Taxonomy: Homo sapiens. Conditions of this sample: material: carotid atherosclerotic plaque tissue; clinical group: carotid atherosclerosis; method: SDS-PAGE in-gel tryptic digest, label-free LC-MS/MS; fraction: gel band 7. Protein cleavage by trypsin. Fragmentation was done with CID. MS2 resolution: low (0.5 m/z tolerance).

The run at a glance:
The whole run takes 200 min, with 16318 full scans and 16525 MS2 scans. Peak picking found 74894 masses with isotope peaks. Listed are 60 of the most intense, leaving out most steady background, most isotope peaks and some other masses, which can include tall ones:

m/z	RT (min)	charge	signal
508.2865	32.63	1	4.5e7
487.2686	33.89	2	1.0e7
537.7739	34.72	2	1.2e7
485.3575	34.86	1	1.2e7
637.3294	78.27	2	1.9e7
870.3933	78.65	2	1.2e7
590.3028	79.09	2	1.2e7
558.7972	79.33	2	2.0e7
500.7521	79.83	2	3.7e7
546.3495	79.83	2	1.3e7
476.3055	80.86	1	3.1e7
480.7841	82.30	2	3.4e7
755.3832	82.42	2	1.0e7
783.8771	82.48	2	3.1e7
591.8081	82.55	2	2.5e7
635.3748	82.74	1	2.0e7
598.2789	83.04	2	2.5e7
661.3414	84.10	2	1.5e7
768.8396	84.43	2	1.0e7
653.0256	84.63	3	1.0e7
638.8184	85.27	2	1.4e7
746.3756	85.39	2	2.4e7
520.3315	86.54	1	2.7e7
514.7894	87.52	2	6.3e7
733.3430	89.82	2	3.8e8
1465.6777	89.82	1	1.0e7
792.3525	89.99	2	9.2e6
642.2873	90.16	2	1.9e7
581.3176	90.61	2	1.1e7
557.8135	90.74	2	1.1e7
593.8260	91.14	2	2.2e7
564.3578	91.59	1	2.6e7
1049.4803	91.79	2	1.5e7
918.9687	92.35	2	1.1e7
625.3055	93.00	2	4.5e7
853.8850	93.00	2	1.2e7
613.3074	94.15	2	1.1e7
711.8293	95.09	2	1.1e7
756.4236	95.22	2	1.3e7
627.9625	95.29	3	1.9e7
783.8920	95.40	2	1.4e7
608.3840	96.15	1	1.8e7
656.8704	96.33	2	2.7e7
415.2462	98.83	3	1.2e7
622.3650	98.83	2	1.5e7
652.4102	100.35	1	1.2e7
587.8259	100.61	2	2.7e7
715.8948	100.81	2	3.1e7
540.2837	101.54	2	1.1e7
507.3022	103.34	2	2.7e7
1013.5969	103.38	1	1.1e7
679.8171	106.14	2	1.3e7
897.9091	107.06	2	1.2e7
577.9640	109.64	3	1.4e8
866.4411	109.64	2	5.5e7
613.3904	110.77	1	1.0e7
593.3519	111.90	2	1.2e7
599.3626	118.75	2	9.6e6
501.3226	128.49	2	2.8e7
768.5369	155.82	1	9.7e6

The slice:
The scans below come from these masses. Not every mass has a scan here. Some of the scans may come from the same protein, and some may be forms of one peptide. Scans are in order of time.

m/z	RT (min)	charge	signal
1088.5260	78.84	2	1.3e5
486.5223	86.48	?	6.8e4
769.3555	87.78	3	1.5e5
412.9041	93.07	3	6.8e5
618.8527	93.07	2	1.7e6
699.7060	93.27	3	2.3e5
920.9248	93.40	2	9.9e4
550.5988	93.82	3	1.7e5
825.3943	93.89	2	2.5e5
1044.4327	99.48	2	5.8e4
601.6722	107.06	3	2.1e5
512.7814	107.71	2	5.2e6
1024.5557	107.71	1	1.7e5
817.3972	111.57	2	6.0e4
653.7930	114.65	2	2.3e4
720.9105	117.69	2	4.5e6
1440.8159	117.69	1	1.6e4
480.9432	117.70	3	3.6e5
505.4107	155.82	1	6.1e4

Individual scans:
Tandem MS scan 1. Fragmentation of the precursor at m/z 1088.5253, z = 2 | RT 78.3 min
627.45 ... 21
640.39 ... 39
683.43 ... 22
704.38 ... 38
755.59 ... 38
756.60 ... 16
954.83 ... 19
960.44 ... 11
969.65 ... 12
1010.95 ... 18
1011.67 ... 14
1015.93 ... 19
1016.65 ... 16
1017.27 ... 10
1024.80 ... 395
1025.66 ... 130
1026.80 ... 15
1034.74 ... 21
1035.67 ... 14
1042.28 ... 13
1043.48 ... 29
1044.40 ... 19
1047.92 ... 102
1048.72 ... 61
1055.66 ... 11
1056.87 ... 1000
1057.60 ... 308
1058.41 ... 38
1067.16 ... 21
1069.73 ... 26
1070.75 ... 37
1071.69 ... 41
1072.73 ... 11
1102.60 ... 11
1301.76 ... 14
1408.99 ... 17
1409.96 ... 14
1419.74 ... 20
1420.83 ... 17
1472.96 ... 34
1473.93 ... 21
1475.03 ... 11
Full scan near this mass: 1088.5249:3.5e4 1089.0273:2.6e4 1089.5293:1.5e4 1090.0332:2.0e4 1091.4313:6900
Match: M(ox)RPSTDTITVM(ox)VENSHGLR (tentative)
Source protein: Complement C4-B (C4B, P0C0L5) (or a close relative), if the peptide is right
Assignments: {"y6": 683.43, "y13": 1472.96, "b6": 704.38, "y13 M+1": 1473.93}

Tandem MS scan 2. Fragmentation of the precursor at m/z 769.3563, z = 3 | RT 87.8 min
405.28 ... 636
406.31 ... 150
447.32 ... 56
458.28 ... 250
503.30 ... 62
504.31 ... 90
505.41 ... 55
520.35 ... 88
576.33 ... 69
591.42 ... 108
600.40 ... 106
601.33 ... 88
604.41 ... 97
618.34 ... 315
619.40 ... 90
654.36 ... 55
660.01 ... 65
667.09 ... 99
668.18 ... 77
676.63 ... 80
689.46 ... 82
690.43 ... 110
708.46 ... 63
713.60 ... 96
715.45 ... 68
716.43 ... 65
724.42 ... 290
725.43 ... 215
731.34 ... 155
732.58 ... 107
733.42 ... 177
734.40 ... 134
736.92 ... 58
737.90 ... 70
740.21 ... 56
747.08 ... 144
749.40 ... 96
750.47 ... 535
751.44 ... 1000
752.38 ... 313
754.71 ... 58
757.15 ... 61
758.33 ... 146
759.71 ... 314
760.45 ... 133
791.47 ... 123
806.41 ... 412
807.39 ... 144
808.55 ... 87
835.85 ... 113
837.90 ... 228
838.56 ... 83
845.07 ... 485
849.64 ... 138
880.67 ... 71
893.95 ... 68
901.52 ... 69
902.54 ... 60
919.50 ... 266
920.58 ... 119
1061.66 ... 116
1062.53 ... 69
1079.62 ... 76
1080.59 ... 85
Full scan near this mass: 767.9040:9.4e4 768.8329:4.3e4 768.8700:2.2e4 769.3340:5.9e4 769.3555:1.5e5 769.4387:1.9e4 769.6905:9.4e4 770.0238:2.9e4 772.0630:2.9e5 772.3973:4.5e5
Match: unidentified

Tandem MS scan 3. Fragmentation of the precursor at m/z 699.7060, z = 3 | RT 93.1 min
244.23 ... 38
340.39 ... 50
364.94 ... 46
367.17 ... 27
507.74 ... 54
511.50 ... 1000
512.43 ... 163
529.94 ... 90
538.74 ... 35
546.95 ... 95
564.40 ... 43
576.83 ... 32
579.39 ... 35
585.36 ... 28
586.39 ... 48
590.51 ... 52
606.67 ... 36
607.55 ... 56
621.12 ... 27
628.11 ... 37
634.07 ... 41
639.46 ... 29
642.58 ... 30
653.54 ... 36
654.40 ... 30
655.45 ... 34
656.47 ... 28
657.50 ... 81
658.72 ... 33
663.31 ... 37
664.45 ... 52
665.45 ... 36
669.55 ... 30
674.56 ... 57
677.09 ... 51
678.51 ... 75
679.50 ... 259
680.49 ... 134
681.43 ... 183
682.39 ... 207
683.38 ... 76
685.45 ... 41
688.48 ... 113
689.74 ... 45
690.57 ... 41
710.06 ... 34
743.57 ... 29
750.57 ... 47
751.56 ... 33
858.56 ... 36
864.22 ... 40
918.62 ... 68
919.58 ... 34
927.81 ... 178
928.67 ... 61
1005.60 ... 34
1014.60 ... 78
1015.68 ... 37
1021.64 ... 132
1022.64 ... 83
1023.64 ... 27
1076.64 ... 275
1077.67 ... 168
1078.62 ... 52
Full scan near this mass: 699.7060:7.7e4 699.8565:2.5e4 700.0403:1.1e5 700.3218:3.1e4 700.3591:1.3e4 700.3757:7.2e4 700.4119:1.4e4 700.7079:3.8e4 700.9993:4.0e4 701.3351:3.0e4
Match: KTYITDPVSAPC(pam)APPLQPK (leaning)
Source protein: Lipoma-preferred partner (LPP, Q93052), if the peptide is right
Assignments: {"y2": 244.23, "y6": 679.50, "y7": 750.57, "y9": 1021.64, "y9^2": 511.50, "y10^2": 546.95, "y13^2": 688.48, "b5": 607.55, "b8": 918.62, "b9": 1005.60, "b10": 1076.64, "b12^2": 674.56, "b13^2": 710.06, "b17^2": 927.81, "y5-H2O": 564.40, "b10-H2O^2": 529.94, "y6 M+1": 680.49, "b8 M+1": 919.58, "y9 M+1": 1022.64, "b10 M+1": 1077.67}

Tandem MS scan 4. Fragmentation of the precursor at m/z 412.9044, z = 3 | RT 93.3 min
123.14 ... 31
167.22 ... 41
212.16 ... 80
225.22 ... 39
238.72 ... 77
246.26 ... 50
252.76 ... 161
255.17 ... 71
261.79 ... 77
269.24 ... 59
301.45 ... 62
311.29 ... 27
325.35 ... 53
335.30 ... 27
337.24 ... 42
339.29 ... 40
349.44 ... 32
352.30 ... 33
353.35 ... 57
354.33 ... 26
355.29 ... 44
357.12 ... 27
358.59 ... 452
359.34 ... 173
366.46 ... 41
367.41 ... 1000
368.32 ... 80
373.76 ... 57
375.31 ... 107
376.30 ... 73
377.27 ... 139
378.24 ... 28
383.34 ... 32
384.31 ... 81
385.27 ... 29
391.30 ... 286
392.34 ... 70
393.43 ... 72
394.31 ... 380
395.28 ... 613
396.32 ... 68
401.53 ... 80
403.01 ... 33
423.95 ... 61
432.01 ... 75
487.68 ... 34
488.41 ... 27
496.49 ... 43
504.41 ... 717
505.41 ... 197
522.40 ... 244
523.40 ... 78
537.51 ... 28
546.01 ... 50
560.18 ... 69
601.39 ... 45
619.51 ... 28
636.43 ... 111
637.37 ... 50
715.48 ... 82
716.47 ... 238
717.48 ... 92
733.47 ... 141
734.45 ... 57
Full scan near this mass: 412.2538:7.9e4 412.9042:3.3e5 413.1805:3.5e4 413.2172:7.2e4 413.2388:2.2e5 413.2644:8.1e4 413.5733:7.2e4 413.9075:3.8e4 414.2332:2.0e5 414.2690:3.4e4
Match: KYVLPNFEVK (confident)
Source protein: Complement C4-B (C4B, P0C0L5) (or a close relative)
Assignments: {"y2": 246.26, "y3": 375.31, "y4": 522.40, "y5": 636.43, "y6": 733.47, "y6^2": 367.41, "b3": 391.30, "b4": 504.41, "b4^2": 252.76, "b5": 601.39, "b6": 715.48, "b6^2": 358.59, "y6-NH3": 716.47, "b3 M+1": 392.34, "b4 M+1": 505.41, "y4 M+1": 523.40, "y5 M+1": 637.37, "y6-NH3 M+1": 717.48, "y6 M+1": 734.45}

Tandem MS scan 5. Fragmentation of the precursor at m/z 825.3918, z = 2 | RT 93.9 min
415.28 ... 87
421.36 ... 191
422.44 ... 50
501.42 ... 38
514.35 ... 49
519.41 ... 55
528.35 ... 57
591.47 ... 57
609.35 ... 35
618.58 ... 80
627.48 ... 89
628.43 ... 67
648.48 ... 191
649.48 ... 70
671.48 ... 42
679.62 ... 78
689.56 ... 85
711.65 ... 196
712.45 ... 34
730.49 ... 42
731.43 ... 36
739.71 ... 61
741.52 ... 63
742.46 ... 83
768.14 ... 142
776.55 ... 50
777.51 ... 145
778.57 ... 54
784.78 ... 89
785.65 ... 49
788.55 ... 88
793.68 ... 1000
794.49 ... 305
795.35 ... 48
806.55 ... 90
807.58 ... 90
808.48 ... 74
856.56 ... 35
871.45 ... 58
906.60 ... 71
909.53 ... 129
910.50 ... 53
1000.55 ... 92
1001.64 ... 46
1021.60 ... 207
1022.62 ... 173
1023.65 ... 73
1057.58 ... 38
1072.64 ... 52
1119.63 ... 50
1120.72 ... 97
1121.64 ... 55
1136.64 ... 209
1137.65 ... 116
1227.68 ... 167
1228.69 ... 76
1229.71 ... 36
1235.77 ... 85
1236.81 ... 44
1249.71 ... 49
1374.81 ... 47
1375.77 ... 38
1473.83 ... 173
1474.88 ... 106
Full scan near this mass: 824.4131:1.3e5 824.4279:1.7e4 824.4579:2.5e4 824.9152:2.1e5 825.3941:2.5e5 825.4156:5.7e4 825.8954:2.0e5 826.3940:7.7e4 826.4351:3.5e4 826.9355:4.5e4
Match: DLWVNIDQM(ox)EKDK (confident)
Source protein: Plexin domain-containing protein 2 (PLXDC2, Q6UX71)
Assignments: {"y4": 519.41, "y6": 794.49, "y7": 909.53, "y8": 1022.62, "y9": 1136.64, "y10": 1235.77, "y10^2": 618.58, "y11^2": 711.65, "y12^2": 768.14, "b3": 415.28, "b4": 514.35, "b5": 628.43, "b6": 741.52, "b7": 856.56, "y4-H2O": 501.42, "y5-H2O": 648.48, "y6-H2O": 776.55, "y6-NH3": 777.51, "y9-NH3": 1119.63, "y6-NH3 M+1": 778.57, "y6 M+1": 795.35, "y7 M+1": 910.50, "y8 M+1": 1023.65, "y9 M+1": 1137.65, "y10 M+1": 1236.81}

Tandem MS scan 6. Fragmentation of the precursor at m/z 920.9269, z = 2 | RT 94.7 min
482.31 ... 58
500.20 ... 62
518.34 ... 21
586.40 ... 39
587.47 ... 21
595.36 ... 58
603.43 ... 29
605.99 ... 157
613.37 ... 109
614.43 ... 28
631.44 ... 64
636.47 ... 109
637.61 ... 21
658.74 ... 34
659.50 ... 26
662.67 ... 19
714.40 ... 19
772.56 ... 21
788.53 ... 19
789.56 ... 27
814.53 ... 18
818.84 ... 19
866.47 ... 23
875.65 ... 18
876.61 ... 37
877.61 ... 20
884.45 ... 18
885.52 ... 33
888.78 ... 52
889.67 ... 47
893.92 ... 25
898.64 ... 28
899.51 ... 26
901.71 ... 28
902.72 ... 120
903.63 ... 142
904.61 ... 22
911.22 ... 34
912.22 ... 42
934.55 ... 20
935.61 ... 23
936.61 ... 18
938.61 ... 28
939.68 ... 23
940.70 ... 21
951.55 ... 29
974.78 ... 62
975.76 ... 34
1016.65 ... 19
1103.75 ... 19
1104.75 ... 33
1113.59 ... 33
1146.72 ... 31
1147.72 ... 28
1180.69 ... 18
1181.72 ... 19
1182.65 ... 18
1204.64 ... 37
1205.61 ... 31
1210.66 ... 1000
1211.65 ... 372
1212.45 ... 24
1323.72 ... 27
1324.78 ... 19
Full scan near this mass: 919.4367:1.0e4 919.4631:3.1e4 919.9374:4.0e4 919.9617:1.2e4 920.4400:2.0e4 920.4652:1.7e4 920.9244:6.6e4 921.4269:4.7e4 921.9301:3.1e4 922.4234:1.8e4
Match: ISETSLPPDM(ox)YE(me)C(cam)LR (doubtful); ISETSLPPD(me)M(ox)YEC(cam)LR (doubtful)
Source protein: Lumican (LUM, P51884), if the peptide is right
Assignments, taking the likeliest candidate: {"y8": 1113.59, "y9": 1210.66, "y9^2": 605.99, "y10": 1323.72, "b5": 518.34, "b6": 631.44, "b6-H2O": 613.37, "a6": 603.43, "b6-H2O M+1": 614.43, "y9 M+1": 1211.65, "y10 M+1": 1324.78}

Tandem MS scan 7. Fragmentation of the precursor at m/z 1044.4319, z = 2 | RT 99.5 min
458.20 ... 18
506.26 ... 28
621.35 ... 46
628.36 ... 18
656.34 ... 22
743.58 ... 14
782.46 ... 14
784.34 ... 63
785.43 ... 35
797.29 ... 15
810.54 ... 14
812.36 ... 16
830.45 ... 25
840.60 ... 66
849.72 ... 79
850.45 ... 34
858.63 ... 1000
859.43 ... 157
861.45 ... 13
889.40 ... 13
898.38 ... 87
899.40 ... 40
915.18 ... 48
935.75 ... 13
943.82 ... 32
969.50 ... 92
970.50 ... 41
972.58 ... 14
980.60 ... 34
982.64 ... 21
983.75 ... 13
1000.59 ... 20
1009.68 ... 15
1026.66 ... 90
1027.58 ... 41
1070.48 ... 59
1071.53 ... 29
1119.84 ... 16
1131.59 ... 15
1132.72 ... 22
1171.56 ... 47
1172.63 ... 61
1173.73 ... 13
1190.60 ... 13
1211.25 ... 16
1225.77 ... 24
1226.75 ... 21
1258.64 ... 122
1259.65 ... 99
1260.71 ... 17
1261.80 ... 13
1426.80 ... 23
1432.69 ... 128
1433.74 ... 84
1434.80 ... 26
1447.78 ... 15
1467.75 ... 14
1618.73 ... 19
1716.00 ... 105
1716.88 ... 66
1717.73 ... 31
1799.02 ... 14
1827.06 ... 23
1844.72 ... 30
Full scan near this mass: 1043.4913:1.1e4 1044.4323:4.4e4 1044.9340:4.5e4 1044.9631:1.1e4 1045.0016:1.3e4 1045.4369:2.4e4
Match: SDGLPWC(pam)STTANYDTDDR (fairly confident)
Source protein: Matrix metalloproteinase-9 (MMP9, P14780)
Assignments: {"y4": 506.26, "y5": 621.35, "y6": 784.34, "y7": 898.38, "y8": 969.50, "y9": 1070.48, "y10": 1171.56, "y11": 1258.64, "y12": 1432.69, "y14^2": 858.63, "y15^2": 915.18, "b6": 656.34, "b7": 830.45, "b11": 1190.60, "b13": 1467.75, "b9-H2O": 1000.59, "b11-H2O": 1172.63, "y6 M+1": 785.43, "y8 M+1": 970.50, "y9 M+1": 1071.53, "b11-H2O M+1": 1173.73, "y11 M+1": 1259.65, "y12 M+1": 1433.74}

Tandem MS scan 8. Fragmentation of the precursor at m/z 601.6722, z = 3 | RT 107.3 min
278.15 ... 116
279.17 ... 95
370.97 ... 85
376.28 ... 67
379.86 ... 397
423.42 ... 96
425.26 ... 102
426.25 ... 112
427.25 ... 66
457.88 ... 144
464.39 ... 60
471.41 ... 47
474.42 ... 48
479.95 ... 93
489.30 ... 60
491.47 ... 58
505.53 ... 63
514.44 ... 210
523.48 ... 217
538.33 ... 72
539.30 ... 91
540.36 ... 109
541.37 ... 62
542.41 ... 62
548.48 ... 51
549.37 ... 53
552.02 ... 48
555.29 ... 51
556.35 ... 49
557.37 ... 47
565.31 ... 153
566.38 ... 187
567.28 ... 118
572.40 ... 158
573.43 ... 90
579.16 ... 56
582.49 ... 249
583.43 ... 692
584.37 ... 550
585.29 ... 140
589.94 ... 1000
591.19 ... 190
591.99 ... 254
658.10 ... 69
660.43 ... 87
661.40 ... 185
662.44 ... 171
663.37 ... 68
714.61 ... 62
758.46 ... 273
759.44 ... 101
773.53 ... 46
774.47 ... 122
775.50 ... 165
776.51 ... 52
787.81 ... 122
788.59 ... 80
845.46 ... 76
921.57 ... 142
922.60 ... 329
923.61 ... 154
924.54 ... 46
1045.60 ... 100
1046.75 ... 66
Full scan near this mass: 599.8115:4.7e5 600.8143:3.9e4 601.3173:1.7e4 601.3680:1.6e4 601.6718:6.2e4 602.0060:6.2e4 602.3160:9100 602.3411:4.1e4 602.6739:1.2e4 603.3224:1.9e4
Match: none found

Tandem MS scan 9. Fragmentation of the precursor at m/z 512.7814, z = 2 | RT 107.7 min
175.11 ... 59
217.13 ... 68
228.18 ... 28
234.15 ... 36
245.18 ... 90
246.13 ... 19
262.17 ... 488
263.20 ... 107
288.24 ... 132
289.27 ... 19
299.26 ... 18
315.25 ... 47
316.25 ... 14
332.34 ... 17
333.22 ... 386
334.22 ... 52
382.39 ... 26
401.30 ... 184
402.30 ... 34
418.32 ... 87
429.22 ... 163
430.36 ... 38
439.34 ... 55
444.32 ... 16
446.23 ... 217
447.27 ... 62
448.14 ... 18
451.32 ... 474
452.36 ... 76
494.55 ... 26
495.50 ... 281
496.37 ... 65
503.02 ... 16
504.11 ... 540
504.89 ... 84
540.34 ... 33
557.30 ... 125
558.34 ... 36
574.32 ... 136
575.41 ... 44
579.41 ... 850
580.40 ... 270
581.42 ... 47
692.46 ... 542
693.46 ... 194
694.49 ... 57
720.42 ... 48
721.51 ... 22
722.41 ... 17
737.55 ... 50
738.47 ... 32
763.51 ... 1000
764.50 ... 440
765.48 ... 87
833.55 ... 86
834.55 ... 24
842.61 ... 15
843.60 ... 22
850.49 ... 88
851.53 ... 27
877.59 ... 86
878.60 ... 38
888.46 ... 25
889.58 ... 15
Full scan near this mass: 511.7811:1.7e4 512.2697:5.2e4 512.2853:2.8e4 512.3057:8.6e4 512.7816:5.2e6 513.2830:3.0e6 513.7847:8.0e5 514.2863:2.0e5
Match: FNALQYLR (confident)
Source protein: Lumican (LUM, P51884)
Assignments: {"y1": 175.11, "y2": 288.24, "y3": 451.32, "y4": 579.41, "y5": 692.46, "y6": 763.51, "y6^2": 382.39, "y7": 877.59, "y7^2": 439.34, "b2": 262.17, "b3": 333.22, "b4": 446.23, "b5": 574.32, "b6": 737.55, "b7": 850.49, "b2-NH3": 245.18, "b3-H2O": 315.25, "b4-NH3": 429.22, "b5-NH3": 557.30, "b6-NH3": 720.42, "b7-NH3": 833.55, "a2": 234.15, "a4": 418.32, "precursor-H2O^2": 504.11, "b4-NH3 M+1": 430.36, "b4 M+1": 447.27, "y3 M+1": 452.36, "b5-NH3 M+1": 558.34, "b5 M+1": 575.41, "y4 M+1": 580.40, "y5 M+1": 693.46, "b6-NH3 M+1": 721.51, "y6 M+1": 764.50, "b7-NH3 M+1": 834.55, "b7 M+1": 851.53, "y7 M+1": 878.60}

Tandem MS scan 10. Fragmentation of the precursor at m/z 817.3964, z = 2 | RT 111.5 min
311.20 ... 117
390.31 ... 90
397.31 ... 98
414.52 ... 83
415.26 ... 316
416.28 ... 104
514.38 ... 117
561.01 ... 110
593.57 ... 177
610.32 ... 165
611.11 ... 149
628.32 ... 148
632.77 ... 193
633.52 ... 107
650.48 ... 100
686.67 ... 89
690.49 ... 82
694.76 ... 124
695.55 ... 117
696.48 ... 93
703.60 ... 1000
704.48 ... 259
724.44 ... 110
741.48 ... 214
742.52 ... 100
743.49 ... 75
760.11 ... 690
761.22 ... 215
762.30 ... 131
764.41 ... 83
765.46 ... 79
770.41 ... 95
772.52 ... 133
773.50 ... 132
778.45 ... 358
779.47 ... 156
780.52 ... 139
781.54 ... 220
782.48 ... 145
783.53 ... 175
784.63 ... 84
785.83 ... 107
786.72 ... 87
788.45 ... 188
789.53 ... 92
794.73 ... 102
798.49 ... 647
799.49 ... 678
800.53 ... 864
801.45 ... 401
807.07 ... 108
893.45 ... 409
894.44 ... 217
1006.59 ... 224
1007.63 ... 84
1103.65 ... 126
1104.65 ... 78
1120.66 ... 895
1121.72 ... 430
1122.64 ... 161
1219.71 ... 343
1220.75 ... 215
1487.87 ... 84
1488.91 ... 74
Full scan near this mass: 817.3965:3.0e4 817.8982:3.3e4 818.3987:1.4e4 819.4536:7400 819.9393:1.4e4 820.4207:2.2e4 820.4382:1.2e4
Relative to scan 5, the neutral mass is about 15.99 Da lighter. The peaks in common include that scan's b3, b4, b5 and b6. Shifted by that mass: that scan's y6 to 778.45, y7 to 893.45, y8 to 1006.59, y9 to 1120.66, y10 to 1219.71.
Match: DLWVNIDQMEKDK (confident)
Source protein: Plexin domain-containing protein 2 (PLXDC2, Q6UX71)
Assignments: {"y3": 390.31, "y5": 650.48, "y6": 778.45, "y7": 893.45, "y8": 1006.59, "y9": 1120.66, "y9^2": 561.01, "y10": 1219.71, "y11^2": 703.60, "y12^2": 760.11, "b3": 415.26, "b4": 514.38, "b5": 628.32, "b6": 741.48, "b12": 1487.87, "b3-H2O": 397.31, "b6-NH3": 724.44, "b5-H2O or y10^2": 610.32, "b3 M+1": 416.28, "b6 M+1": 742.52, "y6 M+1": 779.47, "y7 M+1": 894.44, "y8 M+1": 1007.63, "y9 M+1": 1121.72, "y10 M+1": 1220.75, "b12 M+1": 1488.91}

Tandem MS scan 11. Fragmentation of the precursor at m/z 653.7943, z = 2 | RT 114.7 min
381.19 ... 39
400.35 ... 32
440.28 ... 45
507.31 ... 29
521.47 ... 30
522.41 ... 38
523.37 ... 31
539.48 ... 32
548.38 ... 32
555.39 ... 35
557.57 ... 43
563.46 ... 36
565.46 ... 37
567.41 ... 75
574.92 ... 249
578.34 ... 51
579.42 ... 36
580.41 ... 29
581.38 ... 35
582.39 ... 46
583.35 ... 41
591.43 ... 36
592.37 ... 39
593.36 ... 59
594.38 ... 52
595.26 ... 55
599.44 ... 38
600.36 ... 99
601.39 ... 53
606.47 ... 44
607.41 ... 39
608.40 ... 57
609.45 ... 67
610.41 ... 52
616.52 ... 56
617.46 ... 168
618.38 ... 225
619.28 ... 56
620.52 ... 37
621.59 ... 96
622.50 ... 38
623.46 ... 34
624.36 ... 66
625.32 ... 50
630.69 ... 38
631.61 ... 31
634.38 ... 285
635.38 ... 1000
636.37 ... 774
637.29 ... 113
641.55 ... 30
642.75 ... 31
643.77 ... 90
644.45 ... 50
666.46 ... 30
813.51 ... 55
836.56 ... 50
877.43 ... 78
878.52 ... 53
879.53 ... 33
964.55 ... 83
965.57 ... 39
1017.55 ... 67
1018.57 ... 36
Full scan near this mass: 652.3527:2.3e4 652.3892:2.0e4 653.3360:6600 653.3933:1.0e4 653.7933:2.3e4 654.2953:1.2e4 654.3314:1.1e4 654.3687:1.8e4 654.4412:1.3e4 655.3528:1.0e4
Match: SAMGM(ox)FVDAFSK (leaning); SAM(ox)GMFVDAFSK (doubtful)
Source protein: Exocyst complex component 8 (EXOC8, Q8IYI6)
Assignments, taking the likeliest candidate: {"y3": 381.19, "y5": 567.41, "y6": 666.46, "y7": 813.51, "y9": 1017.55, "y10^2": 574.92, "y9 M+1": 1018.57}

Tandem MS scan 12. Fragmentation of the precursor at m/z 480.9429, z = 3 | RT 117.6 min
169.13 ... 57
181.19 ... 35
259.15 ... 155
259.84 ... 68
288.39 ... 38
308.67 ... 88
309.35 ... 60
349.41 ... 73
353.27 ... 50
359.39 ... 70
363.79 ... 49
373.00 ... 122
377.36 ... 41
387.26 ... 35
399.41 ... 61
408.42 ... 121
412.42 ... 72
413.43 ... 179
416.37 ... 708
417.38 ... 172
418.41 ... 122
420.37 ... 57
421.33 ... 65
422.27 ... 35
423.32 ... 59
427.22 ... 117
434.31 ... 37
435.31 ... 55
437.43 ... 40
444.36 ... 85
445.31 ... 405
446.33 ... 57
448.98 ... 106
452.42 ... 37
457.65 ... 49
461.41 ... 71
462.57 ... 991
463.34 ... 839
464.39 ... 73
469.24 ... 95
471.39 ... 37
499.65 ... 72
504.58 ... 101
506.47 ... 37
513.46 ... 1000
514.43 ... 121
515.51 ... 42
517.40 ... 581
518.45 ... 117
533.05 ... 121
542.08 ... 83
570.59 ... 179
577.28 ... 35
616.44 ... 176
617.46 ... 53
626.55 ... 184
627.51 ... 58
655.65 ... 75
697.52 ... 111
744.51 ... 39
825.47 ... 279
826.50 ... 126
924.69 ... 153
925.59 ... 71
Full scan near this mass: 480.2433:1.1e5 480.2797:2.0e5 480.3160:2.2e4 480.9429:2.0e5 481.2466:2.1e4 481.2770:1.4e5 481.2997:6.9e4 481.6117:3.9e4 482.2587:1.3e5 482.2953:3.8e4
Match: LGLGADVAQVTGALR (confident)
Source protein: Matrix metalloproteinase-9 (MMP9, P14780)
Assignments: {"y2": 288.39, "y3": 359.39, "y4": 416.37, "y5": 517.40, "y5^2": 259.15, "y6": 616.44, "y7": 744.51, "y7^2": 373.00, "y8^2": 408.42, "b5": 412.42, "b7": 626.55, "b8": 697.52, "b8^2": 349.41, "b9": 825.47, "b9^2": 413.43, "b10": 924.69, "b10^2": 462.57, "b11^2": 513.46, "y9-H2O^2": 448.98, "y12-H2O^2": 570.59, "b11-H2O^2": 504.58, "b12-H2O^2": 533.05, "b12^2 or y11-H2O^2": 542.08, "y4 M+1": 417.38, "y5 M+1": 518.45, "y6 M+1": 617.46, "b7 M+1": 627.51, "b9 M+1": 826.50, "b10 M+1": 925.59}

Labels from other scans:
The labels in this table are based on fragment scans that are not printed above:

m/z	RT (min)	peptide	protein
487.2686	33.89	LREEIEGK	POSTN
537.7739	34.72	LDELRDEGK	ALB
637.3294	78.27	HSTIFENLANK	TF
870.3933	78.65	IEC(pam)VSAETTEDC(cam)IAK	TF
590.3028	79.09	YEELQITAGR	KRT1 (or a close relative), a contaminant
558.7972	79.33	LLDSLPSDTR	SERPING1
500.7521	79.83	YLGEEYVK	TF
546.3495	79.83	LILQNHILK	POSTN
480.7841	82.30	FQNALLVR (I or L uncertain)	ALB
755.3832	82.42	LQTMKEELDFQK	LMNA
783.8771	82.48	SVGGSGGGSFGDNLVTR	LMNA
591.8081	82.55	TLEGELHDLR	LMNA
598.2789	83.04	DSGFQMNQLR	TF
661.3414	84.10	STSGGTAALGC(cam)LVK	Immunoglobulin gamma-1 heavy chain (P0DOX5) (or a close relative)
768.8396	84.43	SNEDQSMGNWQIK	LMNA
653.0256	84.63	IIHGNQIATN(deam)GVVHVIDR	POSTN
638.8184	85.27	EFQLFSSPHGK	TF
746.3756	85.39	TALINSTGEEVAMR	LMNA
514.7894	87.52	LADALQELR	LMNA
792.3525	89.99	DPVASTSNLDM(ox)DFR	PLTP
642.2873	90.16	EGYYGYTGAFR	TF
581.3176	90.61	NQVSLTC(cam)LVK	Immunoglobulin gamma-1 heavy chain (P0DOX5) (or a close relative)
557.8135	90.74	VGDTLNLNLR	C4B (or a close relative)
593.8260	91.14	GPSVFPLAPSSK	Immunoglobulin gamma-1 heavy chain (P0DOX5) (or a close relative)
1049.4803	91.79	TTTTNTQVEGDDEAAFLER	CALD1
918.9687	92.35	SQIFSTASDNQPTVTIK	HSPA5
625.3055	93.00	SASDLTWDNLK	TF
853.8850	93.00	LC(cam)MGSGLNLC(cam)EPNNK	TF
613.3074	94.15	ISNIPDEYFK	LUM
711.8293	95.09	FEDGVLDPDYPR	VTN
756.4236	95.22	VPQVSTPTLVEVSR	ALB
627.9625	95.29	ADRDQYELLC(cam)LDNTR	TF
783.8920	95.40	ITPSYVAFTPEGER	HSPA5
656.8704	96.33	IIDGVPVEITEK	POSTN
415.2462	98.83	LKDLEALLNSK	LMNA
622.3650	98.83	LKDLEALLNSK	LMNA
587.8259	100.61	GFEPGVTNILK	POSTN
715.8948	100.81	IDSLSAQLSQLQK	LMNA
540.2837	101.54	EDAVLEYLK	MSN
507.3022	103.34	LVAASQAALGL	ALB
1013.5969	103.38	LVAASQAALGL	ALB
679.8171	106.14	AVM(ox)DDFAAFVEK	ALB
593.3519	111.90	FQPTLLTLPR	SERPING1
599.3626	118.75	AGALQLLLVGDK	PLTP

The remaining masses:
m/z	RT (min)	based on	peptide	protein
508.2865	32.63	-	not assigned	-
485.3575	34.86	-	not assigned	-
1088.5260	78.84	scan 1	M(ox)RPSTDTITVM(ox)VENSHGLR (uncertain)	C4B (or a close relative), if the peptide is right
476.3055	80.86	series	probably an ethoxylated polymer, in a series with steps of C2H4O	-
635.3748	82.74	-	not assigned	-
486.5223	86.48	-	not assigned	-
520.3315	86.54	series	probably an ethoxylated polymer, in a series with steps of C2H4O	-
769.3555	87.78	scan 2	not assigned	-
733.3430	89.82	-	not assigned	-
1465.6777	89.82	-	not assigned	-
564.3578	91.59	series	probably an ethoxylated polymer, in a series with steps of C2H4O	-
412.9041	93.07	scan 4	KYVLPNFEVK	C4B (or a close relative)
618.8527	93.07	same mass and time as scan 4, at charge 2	KYVLPNFEVK	C4B (or a close relative)
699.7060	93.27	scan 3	KTYITDPVSAPC(pam)APPLQPK (uncertain)	LPP, if the peptide is right
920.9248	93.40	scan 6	ISETSLPPDM(ox)YE(me)C(cam)LR (only a guess)	LUM, if the peptide is right
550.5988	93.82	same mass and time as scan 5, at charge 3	DLWVNIDQM(ox)EKDK	PLXDC2
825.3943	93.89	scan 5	DLWVNIDQM(ox)EKDK	PLXDC2
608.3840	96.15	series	probably an ethoxylated polymer, in a series with steps of C2H4O	-
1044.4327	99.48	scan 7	SDGLPWC(pam)STTANYDTDDR	MMP9
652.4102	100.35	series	probably an ethoxylated polymer, in a series with steps of C2H4O	-
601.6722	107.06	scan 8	not assigned	-
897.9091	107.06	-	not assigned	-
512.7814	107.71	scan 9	FNALQYLR	LUM
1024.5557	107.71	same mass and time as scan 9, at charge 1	FNALQYLR	LUM
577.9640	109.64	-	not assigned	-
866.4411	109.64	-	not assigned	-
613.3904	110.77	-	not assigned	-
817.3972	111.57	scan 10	DLWVNIDQMEKDK	PLXDC2
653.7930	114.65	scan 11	SAMGM(ox)FVDAFSK (site uncertain)	EXOC8
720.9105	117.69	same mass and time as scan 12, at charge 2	LGLGADVAQVTGALR	MMP9
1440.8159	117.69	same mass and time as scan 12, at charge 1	LGLGADVAQVTGALR	MMP9
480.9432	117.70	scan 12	LGLGADVAQVTGALR	MMP9
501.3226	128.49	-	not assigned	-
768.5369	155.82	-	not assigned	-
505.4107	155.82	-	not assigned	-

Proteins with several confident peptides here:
- Scans 7 and 12: 2 peptides of Matrix metalloproteinase-9 (MMP9, P14780). These scans cover residues 250-267 and 604-618 of its 707 residues.